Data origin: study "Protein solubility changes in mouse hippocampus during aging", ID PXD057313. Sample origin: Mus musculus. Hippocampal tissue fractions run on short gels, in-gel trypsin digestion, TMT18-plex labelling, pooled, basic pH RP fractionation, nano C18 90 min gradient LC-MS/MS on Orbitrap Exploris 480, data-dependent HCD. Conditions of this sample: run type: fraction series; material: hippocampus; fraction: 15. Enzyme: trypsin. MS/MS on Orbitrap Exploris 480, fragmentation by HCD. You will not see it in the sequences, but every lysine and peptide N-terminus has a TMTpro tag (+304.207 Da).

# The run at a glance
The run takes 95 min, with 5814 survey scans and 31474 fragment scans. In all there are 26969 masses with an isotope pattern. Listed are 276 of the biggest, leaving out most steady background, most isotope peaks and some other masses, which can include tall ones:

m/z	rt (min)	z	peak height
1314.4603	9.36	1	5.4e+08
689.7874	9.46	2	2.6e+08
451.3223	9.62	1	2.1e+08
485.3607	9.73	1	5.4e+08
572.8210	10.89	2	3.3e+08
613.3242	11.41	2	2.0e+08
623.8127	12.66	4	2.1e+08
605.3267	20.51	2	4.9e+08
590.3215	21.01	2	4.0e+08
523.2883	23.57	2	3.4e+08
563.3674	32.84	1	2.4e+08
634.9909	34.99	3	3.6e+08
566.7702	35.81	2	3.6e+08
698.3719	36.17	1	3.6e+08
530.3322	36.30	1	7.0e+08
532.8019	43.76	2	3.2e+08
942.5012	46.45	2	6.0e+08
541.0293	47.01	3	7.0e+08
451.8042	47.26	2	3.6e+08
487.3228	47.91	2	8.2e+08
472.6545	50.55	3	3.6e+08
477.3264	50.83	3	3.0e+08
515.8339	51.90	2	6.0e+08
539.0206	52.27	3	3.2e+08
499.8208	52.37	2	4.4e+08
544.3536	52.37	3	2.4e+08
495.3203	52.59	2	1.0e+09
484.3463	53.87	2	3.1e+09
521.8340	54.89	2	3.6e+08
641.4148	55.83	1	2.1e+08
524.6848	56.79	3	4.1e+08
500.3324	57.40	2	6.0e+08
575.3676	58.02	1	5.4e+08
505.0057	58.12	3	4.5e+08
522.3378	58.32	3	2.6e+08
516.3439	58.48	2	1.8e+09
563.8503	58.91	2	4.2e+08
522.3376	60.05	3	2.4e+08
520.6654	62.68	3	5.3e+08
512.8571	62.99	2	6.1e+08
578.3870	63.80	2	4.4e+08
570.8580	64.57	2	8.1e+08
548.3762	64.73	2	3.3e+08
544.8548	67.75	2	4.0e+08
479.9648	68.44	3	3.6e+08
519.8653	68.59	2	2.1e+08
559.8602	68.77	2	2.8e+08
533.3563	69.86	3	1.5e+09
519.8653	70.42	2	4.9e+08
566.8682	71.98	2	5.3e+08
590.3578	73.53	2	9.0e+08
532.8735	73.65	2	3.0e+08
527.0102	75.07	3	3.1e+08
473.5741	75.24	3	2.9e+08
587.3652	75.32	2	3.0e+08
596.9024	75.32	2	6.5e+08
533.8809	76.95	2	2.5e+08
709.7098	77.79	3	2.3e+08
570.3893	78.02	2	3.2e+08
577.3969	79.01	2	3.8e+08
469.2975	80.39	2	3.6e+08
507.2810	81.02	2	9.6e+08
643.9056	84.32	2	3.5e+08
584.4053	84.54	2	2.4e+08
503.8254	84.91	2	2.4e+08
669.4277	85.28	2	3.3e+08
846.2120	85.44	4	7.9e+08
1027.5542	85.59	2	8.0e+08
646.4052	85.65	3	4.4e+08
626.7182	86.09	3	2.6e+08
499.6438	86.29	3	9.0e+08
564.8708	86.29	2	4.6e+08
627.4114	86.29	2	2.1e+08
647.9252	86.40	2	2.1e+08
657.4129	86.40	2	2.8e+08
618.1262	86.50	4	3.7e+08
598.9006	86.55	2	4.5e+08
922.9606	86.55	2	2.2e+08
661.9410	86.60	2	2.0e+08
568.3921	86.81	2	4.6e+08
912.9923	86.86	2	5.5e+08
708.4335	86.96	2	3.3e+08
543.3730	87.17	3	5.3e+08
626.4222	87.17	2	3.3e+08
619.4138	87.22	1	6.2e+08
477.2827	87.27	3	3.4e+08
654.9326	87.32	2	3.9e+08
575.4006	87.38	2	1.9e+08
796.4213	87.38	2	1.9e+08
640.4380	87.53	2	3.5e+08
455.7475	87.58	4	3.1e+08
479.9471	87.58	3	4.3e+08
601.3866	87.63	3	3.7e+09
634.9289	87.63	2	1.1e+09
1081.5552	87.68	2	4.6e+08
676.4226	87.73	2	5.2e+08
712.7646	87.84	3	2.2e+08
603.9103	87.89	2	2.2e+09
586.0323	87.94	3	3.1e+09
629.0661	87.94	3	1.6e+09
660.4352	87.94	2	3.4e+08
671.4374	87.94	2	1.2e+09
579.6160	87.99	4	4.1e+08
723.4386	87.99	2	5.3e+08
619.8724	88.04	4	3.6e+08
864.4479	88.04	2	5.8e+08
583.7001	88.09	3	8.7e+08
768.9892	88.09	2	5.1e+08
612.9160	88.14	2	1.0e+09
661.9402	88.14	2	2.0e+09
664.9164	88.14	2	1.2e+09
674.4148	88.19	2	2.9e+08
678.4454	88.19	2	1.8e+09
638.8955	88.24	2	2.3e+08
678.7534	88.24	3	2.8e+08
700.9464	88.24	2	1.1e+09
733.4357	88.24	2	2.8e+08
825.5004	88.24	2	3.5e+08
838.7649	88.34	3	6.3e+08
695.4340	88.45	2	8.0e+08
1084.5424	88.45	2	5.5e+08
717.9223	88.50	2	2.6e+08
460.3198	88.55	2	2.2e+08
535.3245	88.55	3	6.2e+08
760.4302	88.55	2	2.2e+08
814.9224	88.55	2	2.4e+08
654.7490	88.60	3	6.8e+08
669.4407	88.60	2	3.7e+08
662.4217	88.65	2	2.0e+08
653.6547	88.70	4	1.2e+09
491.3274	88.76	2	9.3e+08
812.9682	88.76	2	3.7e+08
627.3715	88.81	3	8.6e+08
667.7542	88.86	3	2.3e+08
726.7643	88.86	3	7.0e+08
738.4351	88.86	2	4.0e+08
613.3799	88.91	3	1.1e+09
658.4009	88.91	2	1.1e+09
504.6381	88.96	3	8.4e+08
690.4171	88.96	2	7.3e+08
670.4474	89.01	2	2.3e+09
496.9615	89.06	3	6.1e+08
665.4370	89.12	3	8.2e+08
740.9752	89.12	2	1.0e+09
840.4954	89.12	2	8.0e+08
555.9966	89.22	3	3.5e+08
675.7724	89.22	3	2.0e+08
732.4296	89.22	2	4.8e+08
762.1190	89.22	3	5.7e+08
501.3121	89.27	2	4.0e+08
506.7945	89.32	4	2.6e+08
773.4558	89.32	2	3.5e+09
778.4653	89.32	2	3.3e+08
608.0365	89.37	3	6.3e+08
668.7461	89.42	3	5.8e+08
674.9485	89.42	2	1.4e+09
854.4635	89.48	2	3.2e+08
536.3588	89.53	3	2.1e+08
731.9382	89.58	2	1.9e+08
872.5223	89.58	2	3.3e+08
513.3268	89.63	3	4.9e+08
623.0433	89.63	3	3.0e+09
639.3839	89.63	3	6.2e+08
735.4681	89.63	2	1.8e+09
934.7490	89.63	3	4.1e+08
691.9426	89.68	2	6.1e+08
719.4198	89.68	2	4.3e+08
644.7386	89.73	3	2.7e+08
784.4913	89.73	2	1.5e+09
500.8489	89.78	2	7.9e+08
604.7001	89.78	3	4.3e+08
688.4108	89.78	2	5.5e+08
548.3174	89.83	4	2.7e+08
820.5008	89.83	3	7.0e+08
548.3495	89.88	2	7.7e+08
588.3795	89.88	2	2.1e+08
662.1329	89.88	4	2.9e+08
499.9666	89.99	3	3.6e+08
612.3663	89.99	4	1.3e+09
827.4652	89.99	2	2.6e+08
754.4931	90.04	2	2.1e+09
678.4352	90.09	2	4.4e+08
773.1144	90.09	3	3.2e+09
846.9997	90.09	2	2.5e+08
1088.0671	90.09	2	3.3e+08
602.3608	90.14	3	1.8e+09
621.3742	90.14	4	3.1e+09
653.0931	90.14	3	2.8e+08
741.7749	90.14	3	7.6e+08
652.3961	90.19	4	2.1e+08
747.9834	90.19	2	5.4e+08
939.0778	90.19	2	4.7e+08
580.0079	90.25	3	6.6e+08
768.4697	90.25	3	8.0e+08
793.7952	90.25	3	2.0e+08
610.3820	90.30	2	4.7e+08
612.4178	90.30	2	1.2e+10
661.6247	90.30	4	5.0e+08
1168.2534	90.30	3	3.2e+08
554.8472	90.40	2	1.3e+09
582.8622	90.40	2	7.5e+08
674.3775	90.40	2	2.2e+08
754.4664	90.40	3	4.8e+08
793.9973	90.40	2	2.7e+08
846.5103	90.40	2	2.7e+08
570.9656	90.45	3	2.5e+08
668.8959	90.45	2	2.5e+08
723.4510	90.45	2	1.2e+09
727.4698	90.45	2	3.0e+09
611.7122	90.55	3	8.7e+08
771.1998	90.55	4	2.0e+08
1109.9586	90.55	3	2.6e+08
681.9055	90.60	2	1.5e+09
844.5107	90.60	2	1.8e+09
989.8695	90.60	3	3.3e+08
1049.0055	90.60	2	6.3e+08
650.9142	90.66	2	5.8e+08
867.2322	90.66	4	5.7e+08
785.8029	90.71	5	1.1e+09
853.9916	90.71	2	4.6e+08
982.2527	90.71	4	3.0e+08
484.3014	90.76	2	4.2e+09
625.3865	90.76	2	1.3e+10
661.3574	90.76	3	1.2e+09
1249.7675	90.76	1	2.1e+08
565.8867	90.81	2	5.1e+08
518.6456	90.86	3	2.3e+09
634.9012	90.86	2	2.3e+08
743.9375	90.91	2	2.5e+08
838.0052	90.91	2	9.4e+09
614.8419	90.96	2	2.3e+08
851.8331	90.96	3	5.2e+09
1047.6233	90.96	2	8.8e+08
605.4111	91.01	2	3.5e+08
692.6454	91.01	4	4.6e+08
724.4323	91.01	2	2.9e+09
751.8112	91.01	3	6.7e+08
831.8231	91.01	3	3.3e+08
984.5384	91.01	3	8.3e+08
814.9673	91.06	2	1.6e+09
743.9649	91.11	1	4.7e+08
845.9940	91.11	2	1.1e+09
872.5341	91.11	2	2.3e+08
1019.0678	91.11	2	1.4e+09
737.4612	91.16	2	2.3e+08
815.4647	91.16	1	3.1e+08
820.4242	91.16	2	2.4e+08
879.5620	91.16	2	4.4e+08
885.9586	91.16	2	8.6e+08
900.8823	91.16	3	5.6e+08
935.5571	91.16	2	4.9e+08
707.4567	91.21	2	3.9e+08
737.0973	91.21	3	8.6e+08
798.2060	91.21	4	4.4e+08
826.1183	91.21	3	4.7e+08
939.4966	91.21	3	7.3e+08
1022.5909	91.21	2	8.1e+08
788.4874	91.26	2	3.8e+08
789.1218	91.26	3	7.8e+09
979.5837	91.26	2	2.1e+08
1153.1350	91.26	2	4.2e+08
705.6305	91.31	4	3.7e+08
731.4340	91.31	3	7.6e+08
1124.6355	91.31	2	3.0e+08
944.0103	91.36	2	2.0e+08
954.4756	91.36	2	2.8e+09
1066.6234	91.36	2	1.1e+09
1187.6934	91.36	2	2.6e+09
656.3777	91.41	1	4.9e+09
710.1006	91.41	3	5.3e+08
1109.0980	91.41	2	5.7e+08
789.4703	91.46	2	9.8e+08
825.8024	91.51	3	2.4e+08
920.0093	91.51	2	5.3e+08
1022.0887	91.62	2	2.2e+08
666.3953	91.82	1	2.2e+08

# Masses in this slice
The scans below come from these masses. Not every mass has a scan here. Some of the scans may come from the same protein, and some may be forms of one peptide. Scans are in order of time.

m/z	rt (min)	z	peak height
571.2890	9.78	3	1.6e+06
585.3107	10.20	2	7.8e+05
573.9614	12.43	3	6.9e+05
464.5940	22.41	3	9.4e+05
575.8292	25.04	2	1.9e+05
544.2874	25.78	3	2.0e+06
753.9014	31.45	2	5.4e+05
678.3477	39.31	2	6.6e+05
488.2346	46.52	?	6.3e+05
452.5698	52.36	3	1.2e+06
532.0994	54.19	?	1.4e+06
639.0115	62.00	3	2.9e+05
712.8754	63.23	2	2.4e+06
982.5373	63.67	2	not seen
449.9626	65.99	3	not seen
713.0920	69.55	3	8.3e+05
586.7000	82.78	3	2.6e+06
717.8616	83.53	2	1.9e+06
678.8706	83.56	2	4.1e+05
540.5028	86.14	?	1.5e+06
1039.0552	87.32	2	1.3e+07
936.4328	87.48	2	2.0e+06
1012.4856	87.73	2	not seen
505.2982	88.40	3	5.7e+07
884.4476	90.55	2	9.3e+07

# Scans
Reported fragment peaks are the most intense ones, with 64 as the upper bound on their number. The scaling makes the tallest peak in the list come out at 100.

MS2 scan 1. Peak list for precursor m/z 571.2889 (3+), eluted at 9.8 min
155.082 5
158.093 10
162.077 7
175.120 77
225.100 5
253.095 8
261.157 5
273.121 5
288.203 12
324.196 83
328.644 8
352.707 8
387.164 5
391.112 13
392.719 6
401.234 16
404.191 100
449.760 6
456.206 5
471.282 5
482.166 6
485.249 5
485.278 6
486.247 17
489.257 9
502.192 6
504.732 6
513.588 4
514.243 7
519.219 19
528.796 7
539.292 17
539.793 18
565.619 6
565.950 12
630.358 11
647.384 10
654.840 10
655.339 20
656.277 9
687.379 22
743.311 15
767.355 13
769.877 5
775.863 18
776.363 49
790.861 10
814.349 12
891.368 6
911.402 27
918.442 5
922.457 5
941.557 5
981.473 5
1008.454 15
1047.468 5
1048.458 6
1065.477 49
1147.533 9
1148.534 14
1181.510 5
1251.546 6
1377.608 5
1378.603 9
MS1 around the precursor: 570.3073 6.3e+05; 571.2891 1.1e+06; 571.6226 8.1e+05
Annotation: y1 +R at 175.120, y4 +GGD at 404.191, y5 +D at 519.219, y6 +H at 656.277, y6^2 at 328.644, y7 +S at 743.311, y8 +A at 814.349, y9 +P at 911.402, y9^2 at 456.206, y10 +P at 1008.454, y10^2 at 504.732, y11 +G at 1065.477, y13 +AD at 1251.546, b3 +RAD at 647.384, b3^2 at 324.196, b4^2 +G at 352.707, b5^2 +P at 401.234, b6^2 +P at 449.760, b7^2 +A at 485.278, b8^2 +S at 528.796, b10^2 +HD at 654.840, y1-NH3 at 158.093, y2-NH3 at 273.121, y4-NH3 at 387.164, y5-NH3 at 502.192, y11-H2O at 1047.468, y11-NH3 at 1048.458, b3-NH3 at 630.358, b4-NH3 at 687.379, b5-NH3^2 at 392.719, p-NH3^3 at 565.619, internal GP at 155.082, internal SH at 225.100, internal HD at 253.095, p-NH3^3 M+1 at 565.950
Rank 1: RADGPPASHDGGDR (confidence 0.99)
From: TBC1 domain family member 10B (Tbc1d10b, Q8BHL3)

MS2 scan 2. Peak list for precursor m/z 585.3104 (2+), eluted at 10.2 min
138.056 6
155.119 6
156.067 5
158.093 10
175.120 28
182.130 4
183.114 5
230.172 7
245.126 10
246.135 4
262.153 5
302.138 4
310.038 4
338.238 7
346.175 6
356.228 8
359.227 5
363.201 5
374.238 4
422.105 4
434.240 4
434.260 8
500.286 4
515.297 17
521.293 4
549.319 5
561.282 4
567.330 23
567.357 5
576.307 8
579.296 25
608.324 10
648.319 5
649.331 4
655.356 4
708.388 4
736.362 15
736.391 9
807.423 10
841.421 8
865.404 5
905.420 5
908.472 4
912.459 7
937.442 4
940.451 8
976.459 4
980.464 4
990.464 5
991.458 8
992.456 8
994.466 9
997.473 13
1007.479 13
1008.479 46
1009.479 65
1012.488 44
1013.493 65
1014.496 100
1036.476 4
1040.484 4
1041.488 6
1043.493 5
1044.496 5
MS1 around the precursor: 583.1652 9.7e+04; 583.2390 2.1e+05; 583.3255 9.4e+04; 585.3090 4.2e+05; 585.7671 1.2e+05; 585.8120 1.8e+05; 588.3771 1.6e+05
Annotation: y1 +R at 175.120, y2 +S at 262.153, y3 +T at 363.201, y4 +A at 434.240, y6 +SQ at 649.331, y7 +S at 736.362, b1 +E at 434.260, b2 +S at 521.293, b3 +S at 608.324, b4 +Q at 736.391, b5 +A at 807.423, b6 +T at 908.472, y1-NH3 at 158.093, y2-NH3 at 245.126, y3-NH3 at 346.175, a4 at 708.388, p-H2O^2 at 576.307
Rank 1: ESSQATSR (confidence 0.99)
From: Vacuolar protein sorting-associated protein 45 (Vps45, P97390)

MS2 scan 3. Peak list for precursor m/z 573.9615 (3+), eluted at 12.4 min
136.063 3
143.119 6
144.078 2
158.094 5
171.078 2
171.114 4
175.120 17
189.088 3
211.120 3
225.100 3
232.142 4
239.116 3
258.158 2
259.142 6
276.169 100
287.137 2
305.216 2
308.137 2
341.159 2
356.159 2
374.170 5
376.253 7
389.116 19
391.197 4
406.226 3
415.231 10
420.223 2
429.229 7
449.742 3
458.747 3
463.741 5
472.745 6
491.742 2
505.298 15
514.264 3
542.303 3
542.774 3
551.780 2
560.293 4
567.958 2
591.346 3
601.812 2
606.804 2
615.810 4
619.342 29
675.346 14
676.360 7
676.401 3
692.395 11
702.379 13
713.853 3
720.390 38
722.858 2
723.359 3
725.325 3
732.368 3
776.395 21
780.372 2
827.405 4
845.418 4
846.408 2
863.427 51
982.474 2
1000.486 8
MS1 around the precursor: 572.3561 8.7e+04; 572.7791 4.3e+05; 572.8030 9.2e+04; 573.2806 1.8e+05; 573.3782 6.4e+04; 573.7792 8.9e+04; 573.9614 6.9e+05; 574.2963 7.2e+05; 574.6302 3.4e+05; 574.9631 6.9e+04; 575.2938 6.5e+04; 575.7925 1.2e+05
Annotation: y1 +R at 175.120, y2 +T at 276.169, y3 +D at 391.197, y6 +GQV at 675.346, y7 +T at 776.395, y8 +S at 863.427, y9 +H at 1000.486, b1 +A at 376.253, b2 +E at 505.298, b3 +N at 619.342, b4 +T at 720.390, b5^2 +H at 429.229, b6^2 +S at 472.745, b8^2 +TG at 551.780, b9^2 +Q at 615.810, b11^2 +VD at 722.858, y1-NH3 at 158.094, y2-H2O at 258.158, y2-NH3 at 259.142, y3-NH3 at 374.170, y8-H2O at 845.418, y8-NH3 at 846.408, y9-H2O at 982.474, y9-H2O^2 at 491.742, b4-H2O at 702.379, b5-H2O^2 at 420.223, b6-H2O^2 at 463.741, b7-H2O^2 at 514.264, b8-H2O^2 at 542.774, b9-H2O^2 at 606.804, b11-H2O^2 at 713.853, a3 at 591.346, a4 at 692.395, p-H2O^3 at 567.958, internal ST-H2O at 171.078, internal ST at 189.088, internal TH-CO at 211.120, internal HS at 225.100, internal TH at 239.116, internal TGQ at 287.137, tag ion at 305.216, b11^2 M+1 at 723.359
Rank 1: AENTHSTGQVDTR (confidence 0.99)
From: Ankyrin repeat and KH domain containing 1 (Ankhd1, E9PUR0)

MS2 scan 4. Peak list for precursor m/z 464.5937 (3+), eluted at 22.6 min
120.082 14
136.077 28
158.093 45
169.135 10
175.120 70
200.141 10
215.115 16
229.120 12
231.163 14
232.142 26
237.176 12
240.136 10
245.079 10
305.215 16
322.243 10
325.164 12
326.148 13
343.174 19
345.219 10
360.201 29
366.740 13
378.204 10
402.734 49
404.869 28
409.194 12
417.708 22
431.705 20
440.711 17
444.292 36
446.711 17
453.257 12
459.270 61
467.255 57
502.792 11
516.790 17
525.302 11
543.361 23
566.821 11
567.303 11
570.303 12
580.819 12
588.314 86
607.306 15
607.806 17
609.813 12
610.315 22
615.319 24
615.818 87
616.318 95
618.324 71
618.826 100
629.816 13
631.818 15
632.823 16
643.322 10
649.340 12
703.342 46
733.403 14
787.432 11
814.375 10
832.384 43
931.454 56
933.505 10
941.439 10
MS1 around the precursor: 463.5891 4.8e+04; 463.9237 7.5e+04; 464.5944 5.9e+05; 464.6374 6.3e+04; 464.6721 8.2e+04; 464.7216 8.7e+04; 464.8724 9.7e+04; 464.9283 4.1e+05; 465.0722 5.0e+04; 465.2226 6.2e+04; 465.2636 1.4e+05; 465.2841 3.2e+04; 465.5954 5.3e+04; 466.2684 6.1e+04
Annotation: y1 +R at 175.120, y2 +G at 232.142, y3 +Q at 360.201, y4 +V at 459.270, y5 +E at 588.314, y6 +D at 703.342, y7 +E at 832.384, y8 +V at 931.454, b1^2 +R at 231.163, b3^2 +VE at 345.219, b4^2 +D at 402.734, b5 +E at 933.505, b5^2 at 467.255, b6^2 +V at 516.790, b7^2 +Q at 580.819, y1-NH3 at 158.093, y2-NH3 at 215.115, y3-NH3 at 343.174, y5-H2O at 570.303, y7-H2O at 814.375, b2-NH3 at 543.361, b4-NH3 at 787.432, internal VE at 229.120, internal ED at 245.079, tag ion at 305.215
Rank 1: RVEDEVQGR (confidence 0.99)
From: WD repeat-containing protein 81 (Wdr81, Q5ND34)

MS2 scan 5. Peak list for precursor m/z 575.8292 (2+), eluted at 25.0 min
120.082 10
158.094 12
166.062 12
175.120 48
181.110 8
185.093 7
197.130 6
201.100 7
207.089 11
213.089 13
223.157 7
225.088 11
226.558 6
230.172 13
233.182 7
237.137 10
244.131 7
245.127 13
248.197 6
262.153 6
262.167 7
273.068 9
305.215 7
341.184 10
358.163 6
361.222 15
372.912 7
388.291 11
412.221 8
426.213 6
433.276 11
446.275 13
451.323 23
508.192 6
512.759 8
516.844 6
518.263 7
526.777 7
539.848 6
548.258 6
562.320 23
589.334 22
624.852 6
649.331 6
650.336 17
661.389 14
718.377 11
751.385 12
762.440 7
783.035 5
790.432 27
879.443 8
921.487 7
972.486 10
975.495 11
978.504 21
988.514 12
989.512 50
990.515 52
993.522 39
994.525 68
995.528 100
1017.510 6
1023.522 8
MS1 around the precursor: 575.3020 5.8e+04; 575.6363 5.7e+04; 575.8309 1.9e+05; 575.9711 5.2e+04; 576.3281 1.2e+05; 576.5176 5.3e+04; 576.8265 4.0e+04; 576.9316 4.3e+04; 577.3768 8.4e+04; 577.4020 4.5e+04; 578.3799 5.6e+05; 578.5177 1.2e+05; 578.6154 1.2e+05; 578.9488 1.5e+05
Annotation: y1 +R at 175.120, y2 +S at 262.153, y3 +V at 361.222, y5 +VE at 589.334, y6 +E at 718.377, b1 +Q at 433.276, b2 +E at 562.320, b3 +V at 661.389, b4 +E at 790.432, y1-NH3 at 158.094, y2-NH3 at 245.127, a4 at 762.440, internal EVE at 358.163, tag ion at 305.215
Rank 1: QEVEVSR (confidence 0.99)
From: Ubiquitin carboxyl-terminal hydrolase 10 (Usp10, P52479)

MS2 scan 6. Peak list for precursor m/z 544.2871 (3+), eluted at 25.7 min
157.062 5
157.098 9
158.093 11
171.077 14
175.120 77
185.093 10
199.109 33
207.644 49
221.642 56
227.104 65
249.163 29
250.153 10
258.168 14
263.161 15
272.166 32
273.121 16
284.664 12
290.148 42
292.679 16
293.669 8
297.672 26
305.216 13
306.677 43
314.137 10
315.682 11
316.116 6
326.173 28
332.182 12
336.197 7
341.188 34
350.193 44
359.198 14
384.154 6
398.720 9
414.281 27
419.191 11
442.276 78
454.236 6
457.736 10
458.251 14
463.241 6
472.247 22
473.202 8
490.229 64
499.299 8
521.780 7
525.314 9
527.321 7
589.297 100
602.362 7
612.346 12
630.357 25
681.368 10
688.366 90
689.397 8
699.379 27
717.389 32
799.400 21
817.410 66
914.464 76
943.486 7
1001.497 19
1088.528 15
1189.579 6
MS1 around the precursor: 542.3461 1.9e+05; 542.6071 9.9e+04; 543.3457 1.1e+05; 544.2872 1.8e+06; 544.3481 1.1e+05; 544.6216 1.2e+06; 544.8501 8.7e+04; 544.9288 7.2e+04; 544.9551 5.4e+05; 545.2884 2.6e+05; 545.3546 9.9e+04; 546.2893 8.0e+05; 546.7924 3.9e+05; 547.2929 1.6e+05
Annotation: y1 +R at 175.120, y2 +D at 290.148, y3 +E at 419.191, y4 +A at 490.229, y5 +V at 589.297, y6 +V at 688.366, y7 +E at 817.410, y8 +P at 914.464, y8^2 at 457.736, y9 +S at 1001.497, y10 +S at 1088.528, y11 +T at 1189.579, b1 +H at 442.276, b1^2 at 221.642, b2^2 +T at 272.166, b3 +S at 630.357, b3^2 at 315.682, b4 +S at 717.389, b4^2 at 359.198, b6 +PE at 943.486, b6^2 at 472.247, b7^2 +V at 521.780, y1-NH3 at 158.093, y2-NH3 at 273.121, y4-NH3 at 473.202, y7-H2O at 799.400, b2-H2O at 525.314, b2-H2O^2 at 263.161, b3-H2O at 612.346, b3-H2O^2 at 306.677, b4-H2O at 699.379, b4-H2O^2 at 350.193, b5-H2O^2 at 398.720, b6-H2O^2 at 463.241, a1 at 414.281, a3 at 602.362, a4 at 689.397, internal SP-CO at 157.098, internal SP at 185.093, internal PE-CO at 199.109, internal PE at 227.104, internal SPE at 314.137, internal AED at 316.116, internal PEV at 326.173, tag ion at 305.216
Rank 1: HTSSPEVVAEDR (confidence 0.99)
From: Rho family-interacting cell polarization regulator 1 (Ripor1, Q68FE6)

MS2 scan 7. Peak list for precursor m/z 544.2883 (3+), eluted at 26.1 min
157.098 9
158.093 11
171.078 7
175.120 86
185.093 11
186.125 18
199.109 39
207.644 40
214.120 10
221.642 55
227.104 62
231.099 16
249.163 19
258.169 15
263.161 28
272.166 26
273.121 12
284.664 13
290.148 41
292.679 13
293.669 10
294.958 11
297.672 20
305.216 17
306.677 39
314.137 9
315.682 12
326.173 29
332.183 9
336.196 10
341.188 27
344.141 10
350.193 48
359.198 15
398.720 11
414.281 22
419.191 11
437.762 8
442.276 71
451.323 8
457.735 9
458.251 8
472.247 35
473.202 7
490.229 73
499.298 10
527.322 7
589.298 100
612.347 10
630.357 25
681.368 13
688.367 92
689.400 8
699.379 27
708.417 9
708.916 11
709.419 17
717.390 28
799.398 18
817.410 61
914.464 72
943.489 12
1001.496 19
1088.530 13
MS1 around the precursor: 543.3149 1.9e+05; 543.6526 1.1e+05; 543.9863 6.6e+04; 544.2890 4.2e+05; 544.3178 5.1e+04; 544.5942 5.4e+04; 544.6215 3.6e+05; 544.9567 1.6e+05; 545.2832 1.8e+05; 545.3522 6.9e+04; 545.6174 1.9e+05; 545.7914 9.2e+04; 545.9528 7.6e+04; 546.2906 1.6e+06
The same precursor as scan 6 and at about the same time. The peaks in common include scan 6's y4, y5, y6, y7, y8, y8^2, y9 and y10.
Annotation: y1 +R at 175.120, y2 +D at 290.148, y3 +E at 419.191, y4 +A at 490.229, y5 +V at 589.298, y6 +V at 688.367, y7 +E at 817.410, y8 +P at 914.464, y8^2 at 457.735, y9 +S at 1001.496, y10 +S at 1088.530, b1 +H at 442.276, b1^2 at 221.642, b2^2 +T at 272.166, b3 +S at 630.357, b3^2 at 315.682, b4 +S at 717.390, b4^2 at 359.198, b6 +PE at 943.489, b6^2 at 472.247, y1-NH3 at 158.093, y2-NH3 at 273.121, y4-NH3 at 473.202, y7-H2O at 799.398, b2-H2O^2 at 263.161, b3-H2O at 612.347, b3-H2O^2 at 306.677, b4-H2O at 699.379, b4-H2O^2 at 350.193, b5-H2O^2 at 398.720, a1 at 414.281, a4 at 689.400, internal SP-CO at 157.098, internal SP at 185.093, internal PE-CO at 199.109, internal PE at 227.104, internal SPE at 314.137, internal PEV at 326.173, tag ion at 305.216
Rank 1: HTSSPEVVAEDR (confidence 0.99)
From: Rho family-interacting cell polarization regulator 1 (Ripor1, Q68FE6)

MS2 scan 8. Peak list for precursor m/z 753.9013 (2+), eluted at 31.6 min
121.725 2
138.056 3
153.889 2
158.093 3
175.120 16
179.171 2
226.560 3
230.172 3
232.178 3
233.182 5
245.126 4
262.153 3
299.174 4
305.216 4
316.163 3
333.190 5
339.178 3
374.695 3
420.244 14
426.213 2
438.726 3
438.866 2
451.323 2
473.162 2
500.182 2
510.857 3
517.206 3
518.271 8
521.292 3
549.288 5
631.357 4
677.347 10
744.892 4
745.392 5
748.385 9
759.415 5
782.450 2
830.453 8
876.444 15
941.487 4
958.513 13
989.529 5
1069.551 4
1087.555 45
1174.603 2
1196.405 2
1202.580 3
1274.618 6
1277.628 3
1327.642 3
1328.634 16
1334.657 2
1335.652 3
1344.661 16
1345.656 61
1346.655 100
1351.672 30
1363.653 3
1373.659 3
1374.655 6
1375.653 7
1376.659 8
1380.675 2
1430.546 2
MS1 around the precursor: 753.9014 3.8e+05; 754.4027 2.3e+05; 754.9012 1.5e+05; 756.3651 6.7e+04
Annotation: y1 +R at 175.120, y2 +S at 262.153, y3 +A at 333.190, y5 +GQ at 518.271, y6 +L at 631.357, y7 +Q at 759.415, y8 +A at 830.453, y9 +Q at 958.513, y10 +E at 1087.555, b1 +D at 420.244, b2 +E at 549.288, b3 +Q at 677.347, b4 +A at 748.385, b5 +Q at 876.444, b6 +L at 989.529, b8 +GQ at 1174.603, y1-NH3 at 158.093, y2-NH3 at 245.126, y3-NH3 at 316.163, y9-NH3 at 941.487, y10-H2O at 1069.551, a2 at 521.292, p-H2O^2 at 744.892, p-NH3^2 at 745.392, internal QLG at 299.174, tag ion at 305.216
Rank 1: DEQAQLGQASR (confidence 0.99)
From: Calmodulin-binding transcription activator 1 (Camta1, A2A891)

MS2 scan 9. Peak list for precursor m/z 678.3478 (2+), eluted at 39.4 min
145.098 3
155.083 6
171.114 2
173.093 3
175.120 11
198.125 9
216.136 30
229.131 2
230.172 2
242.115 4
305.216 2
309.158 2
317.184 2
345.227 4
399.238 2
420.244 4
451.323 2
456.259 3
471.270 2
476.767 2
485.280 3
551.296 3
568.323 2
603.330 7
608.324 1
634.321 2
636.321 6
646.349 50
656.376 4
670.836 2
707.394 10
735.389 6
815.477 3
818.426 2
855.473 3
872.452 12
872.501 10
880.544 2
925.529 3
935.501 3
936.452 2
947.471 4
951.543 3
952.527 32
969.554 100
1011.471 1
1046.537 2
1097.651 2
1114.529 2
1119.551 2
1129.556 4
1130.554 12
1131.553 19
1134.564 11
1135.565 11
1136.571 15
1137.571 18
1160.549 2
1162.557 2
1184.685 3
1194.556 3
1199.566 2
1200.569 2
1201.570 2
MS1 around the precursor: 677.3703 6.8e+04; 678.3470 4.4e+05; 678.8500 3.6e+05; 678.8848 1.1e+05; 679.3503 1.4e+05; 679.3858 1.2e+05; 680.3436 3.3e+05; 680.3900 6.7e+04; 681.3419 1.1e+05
Annotation: y1 +R at 175.120, y3 +VA at 345.227, y8 at 936.452, b1 +D at 420.244, b3 +SE at 636.321, b4 +V at 735.389, b6 +M[Oxidation]E at 1011.471, y2-NH3 at 229.131, y4-H2O at 456.259, y6-CH4SO at 656.376, y8-CH4SO at 872.452, b5-CH4SO at 818.426, b6-CH4SO at 947.471, b7-CH4SO at 1046.537, a3 at 608.324, a4 at 707.394, p-CH4SO^2 at 646.349, tag ion at 305.216
Rank 1: DSEVM[Oxidation]EVAR (confidence 0.90)
From: A-kinase anchor protein 12 (Akap12, Q9WTQ5)

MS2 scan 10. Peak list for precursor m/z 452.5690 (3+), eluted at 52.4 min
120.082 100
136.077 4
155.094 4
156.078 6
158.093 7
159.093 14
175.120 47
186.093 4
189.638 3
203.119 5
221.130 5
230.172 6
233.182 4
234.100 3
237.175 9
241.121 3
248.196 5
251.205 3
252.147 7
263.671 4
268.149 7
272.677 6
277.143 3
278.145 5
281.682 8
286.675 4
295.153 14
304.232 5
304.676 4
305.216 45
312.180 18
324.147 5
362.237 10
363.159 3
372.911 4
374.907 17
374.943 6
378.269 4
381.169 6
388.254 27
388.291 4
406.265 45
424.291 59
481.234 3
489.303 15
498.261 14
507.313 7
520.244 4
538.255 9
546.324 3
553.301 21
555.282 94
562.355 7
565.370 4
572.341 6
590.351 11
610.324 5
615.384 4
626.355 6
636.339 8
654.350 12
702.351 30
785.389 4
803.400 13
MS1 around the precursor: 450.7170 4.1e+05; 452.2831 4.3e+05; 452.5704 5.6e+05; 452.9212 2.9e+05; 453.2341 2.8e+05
Annotation: y1 +R at 175.120, y2 +H at 312.180, y3 +W at 498.261, y4 +G at 555.282, y4^2 at 278.145, y5 +F at 702.351, y6 +T at 803.400, b1 +T at 406.265, b2 +M[Oxidation] at 553.301, b3 +T at 654.350, y1-NH3 at 158.093, y2-NH3 at 295.153, y3-NH3 at 481.234, y3-NH3^2 at 241.121, y4-NH3 at 538.255, y6-H2O at 785.389, b2-CH4SO at 489.303, b3-CH4SO at 590.351, b3-H2O at 636.339, a1 at 378.269, a3 at 626.355, internal WH at 324.147, internal GWH at 381.169, imm(F) at 120.082, imm(W) at 159.093, tag ion at 305.216
Rank 1: TM[Oxidation]TFGWHR (confidence 0.99)
From: Probable proton-coupled zinc antiporter SLC30A3 (Slc30a3, P97441)

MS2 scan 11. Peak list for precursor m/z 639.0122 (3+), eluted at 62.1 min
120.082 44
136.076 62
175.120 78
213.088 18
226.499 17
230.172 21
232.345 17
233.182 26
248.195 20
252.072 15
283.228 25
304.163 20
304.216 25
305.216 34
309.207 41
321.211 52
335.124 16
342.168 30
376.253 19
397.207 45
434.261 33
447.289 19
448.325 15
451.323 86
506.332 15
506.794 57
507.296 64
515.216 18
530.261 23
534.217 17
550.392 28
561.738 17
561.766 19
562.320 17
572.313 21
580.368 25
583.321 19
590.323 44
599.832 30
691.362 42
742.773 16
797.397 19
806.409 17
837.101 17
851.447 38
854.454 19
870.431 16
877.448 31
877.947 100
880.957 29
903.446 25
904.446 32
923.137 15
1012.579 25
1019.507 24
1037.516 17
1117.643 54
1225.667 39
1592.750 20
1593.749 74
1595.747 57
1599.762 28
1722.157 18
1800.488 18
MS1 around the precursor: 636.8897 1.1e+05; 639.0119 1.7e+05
Annotation: y1 +R at 175.120, y2^2 +K at 304.216, y5 +FEE at 1012.579, y5^2 at 506.794, b1 +E at 434.261, b2 +Q at 562.320, b3 +E at 691.362, b5 +PD at 903.446, imm(F) at 120.082, tag ion at 305.216, y5^2 M+1 at 507.296
Rank 1: EQEPDFEEKR (confidence 0.70); or something unlisted (confidence 0.30)
From: Zinc finger CCCH domain-containing protein 18 (Zc3h18, Q0P678), if the peptide is right

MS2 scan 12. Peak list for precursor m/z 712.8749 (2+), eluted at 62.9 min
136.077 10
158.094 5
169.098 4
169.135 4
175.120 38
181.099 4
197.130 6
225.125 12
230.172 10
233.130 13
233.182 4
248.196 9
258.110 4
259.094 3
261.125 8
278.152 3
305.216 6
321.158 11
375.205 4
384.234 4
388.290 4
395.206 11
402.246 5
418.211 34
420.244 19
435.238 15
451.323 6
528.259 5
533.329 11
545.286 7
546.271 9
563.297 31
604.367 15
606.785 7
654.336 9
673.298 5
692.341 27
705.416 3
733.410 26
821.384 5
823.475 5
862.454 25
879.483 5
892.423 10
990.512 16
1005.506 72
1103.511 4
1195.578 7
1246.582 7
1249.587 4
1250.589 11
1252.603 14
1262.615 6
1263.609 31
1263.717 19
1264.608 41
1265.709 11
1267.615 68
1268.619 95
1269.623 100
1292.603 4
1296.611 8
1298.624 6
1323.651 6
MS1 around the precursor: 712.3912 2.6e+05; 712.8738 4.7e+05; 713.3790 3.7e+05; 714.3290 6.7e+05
Annotation: y1 +R at 175.120, y3 +PY at 435.238, y4 +Q at 563.297, y5 +E at 692.341, y6 +E at 821.384, y7 +A at 892.423, y8 +L at 1005.506, b1 +D at 420.244, b2 +L at 533.329, b3 +A at 604.367, b4 +E at 733.410, b5 +E at 862.454, b6 +Q at 990.512, y1-NH3 at 158.094, y2-NH3 at 321.158, y3-NH3 at 418.211, y4-H2O at 545.286, y4-NH3 at 546.271, a4 at 705.416, imm(Y) at 136.077, tag ion at 305.216
Rank 1: DLAEEQPYR (confidence 0.99)
From: Corticotropin-releasing factor-binding protein (Crhbp, Q60571)

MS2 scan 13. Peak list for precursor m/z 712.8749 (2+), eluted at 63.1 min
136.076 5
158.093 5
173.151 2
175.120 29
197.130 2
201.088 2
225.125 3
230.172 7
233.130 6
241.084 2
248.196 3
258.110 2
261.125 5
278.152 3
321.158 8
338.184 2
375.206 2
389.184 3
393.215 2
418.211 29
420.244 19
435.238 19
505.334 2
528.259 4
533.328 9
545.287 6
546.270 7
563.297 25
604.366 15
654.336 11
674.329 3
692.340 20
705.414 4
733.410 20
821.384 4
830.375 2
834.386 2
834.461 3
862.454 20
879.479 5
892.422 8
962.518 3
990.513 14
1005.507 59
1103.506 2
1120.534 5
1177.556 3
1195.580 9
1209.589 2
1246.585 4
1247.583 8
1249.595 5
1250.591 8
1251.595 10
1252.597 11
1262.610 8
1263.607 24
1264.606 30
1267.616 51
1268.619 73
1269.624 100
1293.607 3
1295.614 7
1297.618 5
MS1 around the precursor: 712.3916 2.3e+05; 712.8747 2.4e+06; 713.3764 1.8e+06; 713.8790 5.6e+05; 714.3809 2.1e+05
Same precursor as scan 12 and at about the same time. Shared peaks include that scan's b6, y1, y3, y4, y5, y6, y7 and y8.
Annotation: y1 +R at 175.120, y2 +Y at 338.184, y3 +P at 435.238, y4 +Q at 563.297, y5 +E at 692.340, y6 +E at 821.384, y7 +A at 892.422, y8 +L at 1005.507, b1 +D at 420.244, b2 +L at 533.328, b3 +A at 604.366, b4 +E at 733.410, b5 +E at 862.454, b6 +Q at 990.513, y1-NH3 at 158.093, y2-NH3 at 321.158, y3-NH3 at 418.211, y4-H2O at 545.287, y4-NH3 at 546.270, y5-H2O at 674.329, a2 at 505.334, a4 at 705.414, a5 at 834.461, a6 at 962.518, internal AE at 201.088, internal PY-CO at 233.130, internal EQ at 258.110, internal PY at 261.125, internal QPY at 389.184, imm(Y) at 136.076
Rank 1: DLAEEQPYR (confidence 0.99)
From: Corticotropin-releasing factor-binding protein (Crhbp, Q60571)

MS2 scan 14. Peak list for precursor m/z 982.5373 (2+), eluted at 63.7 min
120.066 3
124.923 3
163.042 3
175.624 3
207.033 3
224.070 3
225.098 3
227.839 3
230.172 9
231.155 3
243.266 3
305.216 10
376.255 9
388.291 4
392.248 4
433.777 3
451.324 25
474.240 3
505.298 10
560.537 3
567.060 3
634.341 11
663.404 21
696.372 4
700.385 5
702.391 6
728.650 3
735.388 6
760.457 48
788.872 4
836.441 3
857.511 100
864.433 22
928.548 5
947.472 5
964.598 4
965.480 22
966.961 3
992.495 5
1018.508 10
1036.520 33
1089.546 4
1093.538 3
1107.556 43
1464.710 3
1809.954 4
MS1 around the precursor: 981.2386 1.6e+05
Annotation: y1 +K at 451.324, y3 +PD at 663.404, y4 +P at 760.457, y5 +P at 857.511, y6 +A at 928.548, b1 +A at 376.255, b2 +E at 505.298, b3 +E at 634.341, b4 +T at 735.388, b5 +E at 864.433, b6 +T at 965.480, b7 +A at 1036.520, b8 +A at 1107.556, b6-H2O at 947.472, b7-H2O at 1018.508, b8-H2O at 1089.546, a5 at 836.441, tag ion at 305.216
Rank 1: AEETETAAPPPDK (confidence 0.99)
From: Serine/threonine-protein phosphatase 4 regulatory subunit 2 (Ppp4r2, Q0VGB7)

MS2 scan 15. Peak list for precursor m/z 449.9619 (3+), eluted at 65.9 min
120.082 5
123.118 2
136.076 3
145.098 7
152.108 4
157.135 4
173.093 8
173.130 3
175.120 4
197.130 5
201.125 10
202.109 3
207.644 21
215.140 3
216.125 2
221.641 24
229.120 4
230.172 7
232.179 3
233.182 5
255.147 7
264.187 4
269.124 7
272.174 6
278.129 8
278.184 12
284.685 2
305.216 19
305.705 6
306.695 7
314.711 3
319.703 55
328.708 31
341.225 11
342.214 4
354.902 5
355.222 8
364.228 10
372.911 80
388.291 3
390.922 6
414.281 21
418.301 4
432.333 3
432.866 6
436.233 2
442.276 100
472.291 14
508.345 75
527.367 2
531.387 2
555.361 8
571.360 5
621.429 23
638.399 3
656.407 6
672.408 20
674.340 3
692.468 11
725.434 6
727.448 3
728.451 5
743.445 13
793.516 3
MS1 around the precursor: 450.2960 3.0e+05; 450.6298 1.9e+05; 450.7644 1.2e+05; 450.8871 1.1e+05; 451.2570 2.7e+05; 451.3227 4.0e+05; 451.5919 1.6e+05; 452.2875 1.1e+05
Annotation: y2 +GK at 508.345, y3 +L at 621.429, y4 +A at 692.468, y5 +T at 793.516, b1 +H at 442.276, b1^2 at 221.641, b2 +L at 555.361, b2^2 at 278.184, b3 +T at 656.407, b3^2 at 328.708, b4 +A at 727.448, b4^2 at 364.228, b3-H2O at 638.399, b3-H2O^2 at 319.703, b4-H2O^2 at 355.222, a1 at 414.281, a2 at 527.367, internal TA-CO at 145.098, internal TA at 173.093, internal LT-H2O at 197.130, internal LT at 215.140, tag ion at 305.216
Rank 1: HLTALGK (confidence 0.90)
From: Terminal uridylyltransferase 7 (Tut7, Q5BLK4)

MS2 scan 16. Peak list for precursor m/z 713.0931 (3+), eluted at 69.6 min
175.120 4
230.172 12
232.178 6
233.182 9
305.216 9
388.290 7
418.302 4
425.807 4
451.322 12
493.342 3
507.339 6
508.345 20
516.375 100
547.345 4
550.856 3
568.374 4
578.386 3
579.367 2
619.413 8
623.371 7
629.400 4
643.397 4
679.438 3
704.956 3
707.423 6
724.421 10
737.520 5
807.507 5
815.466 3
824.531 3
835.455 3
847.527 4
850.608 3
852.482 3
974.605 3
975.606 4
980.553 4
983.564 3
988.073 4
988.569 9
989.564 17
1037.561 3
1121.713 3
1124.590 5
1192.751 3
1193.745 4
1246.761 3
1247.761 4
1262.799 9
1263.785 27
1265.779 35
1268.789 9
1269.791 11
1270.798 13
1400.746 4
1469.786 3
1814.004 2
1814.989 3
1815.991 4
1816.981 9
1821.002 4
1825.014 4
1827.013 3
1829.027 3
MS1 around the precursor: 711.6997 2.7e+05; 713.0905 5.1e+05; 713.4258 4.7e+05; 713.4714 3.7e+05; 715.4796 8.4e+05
Annotation: y1 +K at 451.322, y2 +G at 508.345, y3 +D at 623.371, y4 +T at 724.421, y5 +Q at 852.482, y7 +GQ at 1037.561, y8 +S at 1124.590, y10 +LY at 1400.746, b1 +K at 737.520, b2 +L at 850.608, b2^2 at 425.807, b3^2 +Y at 507.339, b4^2 +S at 550.856, b5^2 +G at 579.367, b6^2 +Q at 643.397, b7^2 +Q at 707.423, b9^2 +TD at 815.466, y5-NH3 at 835.455, tag ion at 305.216
Rank 1: KLYSGQQTDGK (confidence 0.99)
From: Tyrosine-protein kinase ZAP-70 (Zap70, P43404)

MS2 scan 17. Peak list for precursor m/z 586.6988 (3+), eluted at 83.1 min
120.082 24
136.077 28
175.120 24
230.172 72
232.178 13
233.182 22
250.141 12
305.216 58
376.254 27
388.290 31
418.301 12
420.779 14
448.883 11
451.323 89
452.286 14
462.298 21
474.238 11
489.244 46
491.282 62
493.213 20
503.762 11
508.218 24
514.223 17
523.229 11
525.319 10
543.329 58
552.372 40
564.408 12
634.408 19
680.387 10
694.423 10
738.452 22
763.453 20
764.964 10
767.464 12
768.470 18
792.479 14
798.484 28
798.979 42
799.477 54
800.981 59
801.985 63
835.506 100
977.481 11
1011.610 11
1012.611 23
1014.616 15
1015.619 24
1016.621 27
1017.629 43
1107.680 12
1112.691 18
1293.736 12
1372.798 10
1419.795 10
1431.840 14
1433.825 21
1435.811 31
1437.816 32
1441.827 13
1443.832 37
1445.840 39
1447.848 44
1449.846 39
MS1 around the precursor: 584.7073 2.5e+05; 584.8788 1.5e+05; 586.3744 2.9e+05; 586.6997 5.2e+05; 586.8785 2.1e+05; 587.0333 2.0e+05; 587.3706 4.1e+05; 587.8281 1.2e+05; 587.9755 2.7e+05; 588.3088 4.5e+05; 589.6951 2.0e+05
Annotation: y1 +K at 451.323, y2 +T at 552.372, y3 +W at 738.452, y4 +P at 835.506, y5^2 +K at 634.408, b1 +A at 376.254, b2 +D at 491.282, b3^2 +K at 462.298, tag ion at 305.216
Rank 1: ADKPWTK (confidence 0.99)
From: Phosphatase and actin regulator 4 (Phactr4, Q501J7)

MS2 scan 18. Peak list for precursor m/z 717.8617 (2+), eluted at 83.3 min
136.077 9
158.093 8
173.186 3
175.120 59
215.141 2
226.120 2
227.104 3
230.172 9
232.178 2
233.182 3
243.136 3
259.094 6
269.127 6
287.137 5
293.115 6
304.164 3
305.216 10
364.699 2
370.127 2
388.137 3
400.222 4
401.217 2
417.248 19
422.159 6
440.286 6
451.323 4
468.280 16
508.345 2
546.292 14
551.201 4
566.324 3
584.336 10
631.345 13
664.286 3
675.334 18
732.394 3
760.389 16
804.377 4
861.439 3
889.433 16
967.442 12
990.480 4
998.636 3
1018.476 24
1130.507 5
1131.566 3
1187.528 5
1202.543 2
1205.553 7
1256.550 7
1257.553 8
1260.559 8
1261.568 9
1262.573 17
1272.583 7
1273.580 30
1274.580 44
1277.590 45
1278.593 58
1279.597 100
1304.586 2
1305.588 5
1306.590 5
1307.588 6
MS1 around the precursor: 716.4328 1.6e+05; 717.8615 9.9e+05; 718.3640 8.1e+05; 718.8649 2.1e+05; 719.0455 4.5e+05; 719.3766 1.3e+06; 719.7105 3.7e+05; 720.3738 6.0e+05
Annotation: y1 +R at 175.120, y2 +E at 304.164, y3 +L at 417.248, y4 +E at 546.292, y5 +E at 675.334, y6 +E at 804.377, y7 +Y at 967.442, b1 +Y at 468.280, b2 +Y at 631.345, b3 +E at 760.389, b4 +E at 889.433, b5 +E at 1018.476, b6 +L at 1131.566, y1-NH3 at 158.093, y2-NH3 at 287.137, y3-NH3 at 400.222, a1 at 440.286, a3 at 732.394, a4 at 861.439, a5 at 990.480, internal EEE-H2O at 370.127, internal EEE at 388.137, internal YEE at 422.159, internal YEEE at 551.201, imm(Y) at 136.077, tag ion at 305.216
Rank 1: YYEEELER (confidence 0.99)
From: Oligophrenin-1 (Ophn1, Q99J31)

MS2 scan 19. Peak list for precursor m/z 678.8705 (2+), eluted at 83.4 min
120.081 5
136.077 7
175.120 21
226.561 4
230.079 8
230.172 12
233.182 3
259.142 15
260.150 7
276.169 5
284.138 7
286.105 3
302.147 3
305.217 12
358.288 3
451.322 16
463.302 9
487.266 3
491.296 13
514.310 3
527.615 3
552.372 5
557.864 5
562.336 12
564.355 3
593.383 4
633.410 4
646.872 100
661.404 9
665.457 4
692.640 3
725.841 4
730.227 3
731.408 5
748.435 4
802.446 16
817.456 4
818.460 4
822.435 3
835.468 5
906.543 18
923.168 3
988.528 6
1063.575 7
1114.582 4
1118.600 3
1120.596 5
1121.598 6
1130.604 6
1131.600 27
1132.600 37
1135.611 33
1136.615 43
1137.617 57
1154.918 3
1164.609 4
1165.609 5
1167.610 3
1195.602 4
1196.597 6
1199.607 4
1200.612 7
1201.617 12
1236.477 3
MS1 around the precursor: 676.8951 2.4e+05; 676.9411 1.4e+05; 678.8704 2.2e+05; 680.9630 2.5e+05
Annotation: y1 +R at 175.120, y2 +T at 276.169, b1 +W at 491.296, b2 +A at 562.336, b3 +V at 661.404, b4 +S at 748.435, b5 +S at 835.468, y2-NH3 at 259.142, y7-CH4SO at 731.408, y8-CH4SO at 802.446, b5-H2O at 817.456, b8-H2O at 1164.609, a1 at 463.302, a3 at 633.410, p-CH4SO^2 at 646.872, tag ion at 305.217, b8-H2O M+1 at 1165.609
Rank 1: WAVSSVM[Oxidation]TR (confidence 0.99)
From: Actin-histidine N-methyltransferase (Setd3, Q91WC0)

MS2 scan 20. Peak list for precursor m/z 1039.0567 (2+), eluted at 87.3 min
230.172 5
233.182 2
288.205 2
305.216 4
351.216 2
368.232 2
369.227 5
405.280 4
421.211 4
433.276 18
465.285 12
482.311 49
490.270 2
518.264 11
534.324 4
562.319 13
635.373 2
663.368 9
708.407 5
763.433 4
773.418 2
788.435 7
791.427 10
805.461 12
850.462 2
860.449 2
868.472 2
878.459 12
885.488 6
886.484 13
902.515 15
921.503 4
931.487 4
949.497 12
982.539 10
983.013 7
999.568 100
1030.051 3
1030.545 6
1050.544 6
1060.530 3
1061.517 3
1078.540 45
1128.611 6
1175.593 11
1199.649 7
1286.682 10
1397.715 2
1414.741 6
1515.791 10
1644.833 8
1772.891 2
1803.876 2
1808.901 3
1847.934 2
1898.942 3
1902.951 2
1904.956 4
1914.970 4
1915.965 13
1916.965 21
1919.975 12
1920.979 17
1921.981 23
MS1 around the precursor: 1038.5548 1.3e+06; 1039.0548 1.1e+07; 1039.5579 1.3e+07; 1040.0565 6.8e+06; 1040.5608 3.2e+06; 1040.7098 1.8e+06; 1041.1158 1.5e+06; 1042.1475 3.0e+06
Annotation: y2 +RI at 288.205, y4 +PP at 482.311, y6 +PE at 708.407, y7 +P at 805.461, y8 +P at 902.515, y9 +P at 999.568, y10 +E at 1128.611, y11 +A at 1199.649, y12 +S at 1286.682, y13 +Q at 1414.741, y14 +T at 1515.791, y15 +E at 1644.833, b1 +Q at 433.276, b2 +E at 562.319, b3 +T at 663.368, b4 +Q at 791.427, b5 +S at 878.459, b6 +A at 949.497, b7 +E at 1078.540, b8 +P at 1175.593, y3-NH3 at 368.232, y4-NH3 at 465.285, y7-NH3 at 788.435, y8-NH3 at 885.488, y9-NH3 at 982.539, y13-NH3 at 1397.715, b4-H2O at 773.418, b5-H2O at 860.449, b6-H2O at 931.487, b7-H2O at 1060.530, b7-NH3 at 1061.517, b14-NH3 at 1772.891, a1 at 405.280, a2 at 534.324, a3 at 635.373, a4 at 763.433, a5 at 850.462, a6 at 921.503, a7 at 1050.544, p-H2O^2 at 1030.051, p-NH3^2 at 1030.545, internal PPR at 351.216, internal EPPP at 421.211, internal PPPPE at 518.264, tag ion at 305.216
Rank 1: QETQSAEPPPPEPPRI (confidence 0.99)
From: CD99 antigen-like protein 2 (Cd99l2, Q8BIF0)

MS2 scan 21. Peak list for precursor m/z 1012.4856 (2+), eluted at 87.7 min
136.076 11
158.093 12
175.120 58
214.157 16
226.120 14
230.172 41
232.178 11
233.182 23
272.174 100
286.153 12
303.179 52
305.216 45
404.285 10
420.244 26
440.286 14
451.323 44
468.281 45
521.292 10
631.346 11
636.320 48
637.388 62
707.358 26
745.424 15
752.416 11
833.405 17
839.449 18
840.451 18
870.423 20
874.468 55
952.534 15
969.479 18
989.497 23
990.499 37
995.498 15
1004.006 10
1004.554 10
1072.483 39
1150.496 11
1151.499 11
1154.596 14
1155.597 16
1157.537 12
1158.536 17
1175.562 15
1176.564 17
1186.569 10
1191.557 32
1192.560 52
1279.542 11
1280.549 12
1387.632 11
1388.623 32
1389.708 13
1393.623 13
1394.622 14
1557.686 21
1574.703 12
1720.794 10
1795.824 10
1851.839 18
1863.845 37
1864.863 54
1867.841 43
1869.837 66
Annotation: y1 +R at 175.120, y2 +Q at 303.179, y6 at 745.424, y7 +E at 874.468, y8 +D at 989.497, y10 +SD at 1191.557, y12 +SD at 1393.623, b1 +Y at 468.281, b2 +Y at 631.346, b4 +SD at 833.405, b7 +SDD at 1150.496, b8 +E at 1279.542, y1-NH3 at 158.093, y2-NH3 at 286.153, a1 at 440.286, imm(Y) at 136.076, tag ion at 305.216, b7 M+1 at 1151.499, b8 M+1 at 1280.549, y12 M+1 at 1394.622
Rank 1: YYSDSDDELTVEQR (confidence 0.99)
From: Biorientation of chromosomes in cell division protein 1-like 1 (Bod1l, E9Q6J5)

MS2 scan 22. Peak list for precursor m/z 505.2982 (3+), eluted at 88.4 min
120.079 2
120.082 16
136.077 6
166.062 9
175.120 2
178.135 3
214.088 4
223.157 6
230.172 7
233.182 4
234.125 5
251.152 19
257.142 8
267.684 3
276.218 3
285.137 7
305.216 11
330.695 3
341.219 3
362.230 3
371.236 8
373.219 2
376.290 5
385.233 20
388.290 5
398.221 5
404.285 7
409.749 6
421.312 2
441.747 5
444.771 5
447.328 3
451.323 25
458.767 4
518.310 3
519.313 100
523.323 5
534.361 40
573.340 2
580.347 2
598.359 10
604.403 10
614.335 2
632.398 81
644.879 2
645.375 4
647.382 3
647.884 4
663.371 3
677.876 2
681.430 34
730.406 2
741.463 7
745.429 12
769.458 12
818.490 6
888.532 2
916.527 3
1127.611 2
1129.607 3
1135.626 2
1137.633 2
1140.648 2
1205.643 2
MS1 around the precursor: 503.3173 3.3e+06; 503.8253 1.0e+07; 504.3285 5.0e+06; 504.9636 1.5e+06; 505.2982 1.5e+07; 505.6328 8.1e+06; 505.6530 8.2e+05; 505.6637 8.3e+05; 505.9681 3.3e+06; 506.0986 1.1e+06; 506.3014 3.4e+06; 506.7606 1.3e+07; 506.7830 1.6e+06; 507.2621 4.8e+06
Annotation: y1 +K at 451.323, y2 +M[Oxidation] at 598.359, y3 +F at 745.429, y3^2 at 373.219, y4^2 +H at 441.747, b1 +V at 404.285, b2 +D at 519.313, b3 +L at 632.398, b4 +H at 769.458, b4^2 at 385.233, b5 +F at 916.527, b5^2 at 458.767, y2-CH4SO at 534.361, y2-H2O at 580.347, y3-CH4SO at 681.430, y3-CH4SO^2 at 341.219, y4-CH4SO at 818.490, y4-CH4SO^2 at 409.749, a1 at 376.290, a3 at 604.403, a4 at 741.463, a5 at 888.532, internal LH-CO at 223.157, internal LH at 251.152, internal HF-CO at 257.142, internal HF at 285.137, internal LHF at 398.221, imm(F) at 120.082, tag ion at 305.216
Rank 1: VDLHFM[Oxidation]K (confidence 0.99)
From: Sodium-driven chloride bicarbonate exchanger (Slc4a10, Q5DTL9) (or a close relative)

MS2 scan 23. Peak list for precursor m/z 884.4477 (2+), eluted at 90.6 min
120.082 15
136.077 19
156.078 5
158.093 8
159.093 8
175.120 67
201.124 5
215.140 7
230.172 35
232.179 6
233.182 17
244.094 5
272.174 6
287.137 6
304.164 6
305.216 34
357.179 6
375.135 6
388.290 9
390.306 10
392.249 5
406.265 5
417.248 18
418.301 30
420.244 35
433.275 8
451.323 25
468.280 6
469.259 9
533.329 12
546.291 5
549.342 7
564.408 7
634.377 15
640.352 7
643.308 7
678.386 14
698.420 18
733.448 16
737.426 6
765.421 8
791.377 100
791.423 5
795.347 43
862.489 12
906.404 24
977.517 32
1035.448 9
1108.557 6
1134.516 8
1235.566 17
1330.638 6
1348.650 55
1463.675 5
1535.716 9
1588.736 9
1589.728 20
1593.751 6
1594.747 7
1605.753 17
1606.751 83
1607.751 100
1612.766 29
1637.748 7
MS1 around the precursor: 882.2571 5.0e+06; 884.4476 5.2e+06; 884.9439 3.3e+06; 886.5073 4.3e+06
Annotation: y1 +R at 175.120, y2 +E at 304.164, y3 +L at 417.248, y4 +E at 546.291, y6 +MN at 791.377, y7 +D at 906.404, y8 +E at 1035.448, y9 +V at 1134.516, y10 +T at 1235.566, y11 +I at 1348.650, b1 +D at 420.244, b2 +I at 533.329, b3 +T at 634.377, b4 +V at 733.448, b5 +E at 862.489, b6 +D at 977.517, b7 +M at 1108.557, y1-NH3 at 158.093, y2-NH3 at 287.137, y5-NH3 at 643.308, y11-H2O at 1330.638, a1 at 392.249, internal TV at 201.124, internal IT at 215.140, internal NE at 244.094, internal NEL at 357.179, internal MNE at 375.135, tag ion at 305.216
Rank 1: DITVEDMNELER (confidence 0.99)
From: Cyclin-Y (Ccny, Q8BGU5)

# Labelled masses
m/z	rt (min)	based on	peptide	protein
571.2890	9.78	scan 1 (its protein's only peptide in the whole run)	RADGPPASHDGGDR	Tbc1d10b (rests on one peptide)
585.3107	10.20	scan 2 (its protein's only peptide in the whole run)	ESSQATSR	Vps45 (rests on one peptide)
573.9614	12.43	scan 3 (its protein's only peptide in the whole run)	AENTHSTGQVDTR	Ankhd1 (rests on one peptide)
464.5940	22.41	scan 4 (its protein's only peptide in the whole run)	RVEDEVQGR	Wdr81 (rests on one peptide)
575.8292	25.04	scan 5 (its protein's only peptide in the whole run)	QEVEVSR	Usp10 (rests on one peptide)
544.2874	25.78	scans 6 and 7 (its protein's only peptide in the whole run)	HTSSPEVVAEDR	Ripor1 (rests on one peptide)
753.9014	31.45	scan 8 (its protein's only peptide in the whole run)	DEQAQLGQASR	Camta1 (rests on one peptide)
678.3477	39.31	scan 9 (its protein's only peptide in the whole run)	DSEVM[Oxidation]EVAR	Akap12 (rests on one peptide)
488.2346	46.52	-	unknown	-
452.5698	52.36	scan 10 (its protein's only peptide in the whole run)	TM[Oxidation]TFGWHR	Slc30a3 (rests on one peptide)
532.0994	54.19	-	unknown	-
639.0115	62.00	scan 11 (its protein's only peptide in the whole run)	EQEPDFEEKR (uncertain)	Zc3h18, if the peptide is right (rests on one peptide)
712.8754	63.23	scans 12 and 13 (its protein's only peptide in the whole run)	DLAEEQPYR	Crhbp (rests on one peptide)
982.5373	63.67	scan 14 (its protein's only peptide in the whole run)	AEETETAAPPPDK	Ppp4r2 (rests on one peptide)
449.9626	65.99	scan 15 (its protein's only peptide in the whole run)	HLTALGK	Tut7 (rests on one peptide)
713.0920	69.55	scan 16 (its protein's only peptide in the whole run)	KLYSGQQTDGK	Zap70 (rests on one peptide)
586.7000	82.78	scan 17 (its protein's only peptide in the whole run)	ADKPWTK	Phactr4 (rests on one peptide)
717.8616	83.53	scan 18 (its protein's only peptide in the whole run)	YYEEELER	Ophn1 (rests on one peptide)
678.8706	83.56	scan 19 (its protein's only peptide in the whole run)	WAVSSVM[Oxidation]TR	Setd3 (rests on one peptide)
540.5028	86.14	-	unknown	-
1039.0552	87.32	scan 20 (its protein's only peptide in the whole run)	QETQSAEPPPPEPPRI	Cd99l2 (rests on one peptide)
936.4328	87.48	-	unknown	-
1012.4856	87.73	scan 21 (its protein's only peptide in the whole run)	YYSDSDDELTVEQR	Bod1l (rests on one peptide)
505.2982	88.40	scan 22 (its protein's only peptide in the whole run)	VDLHFM[Oxidation]K	Slc4a10 (or a close relative) (rests on one peptide)
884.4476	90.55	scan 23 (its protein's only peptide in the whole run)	DITVEDMNELER	Ccny (rests on one peptide)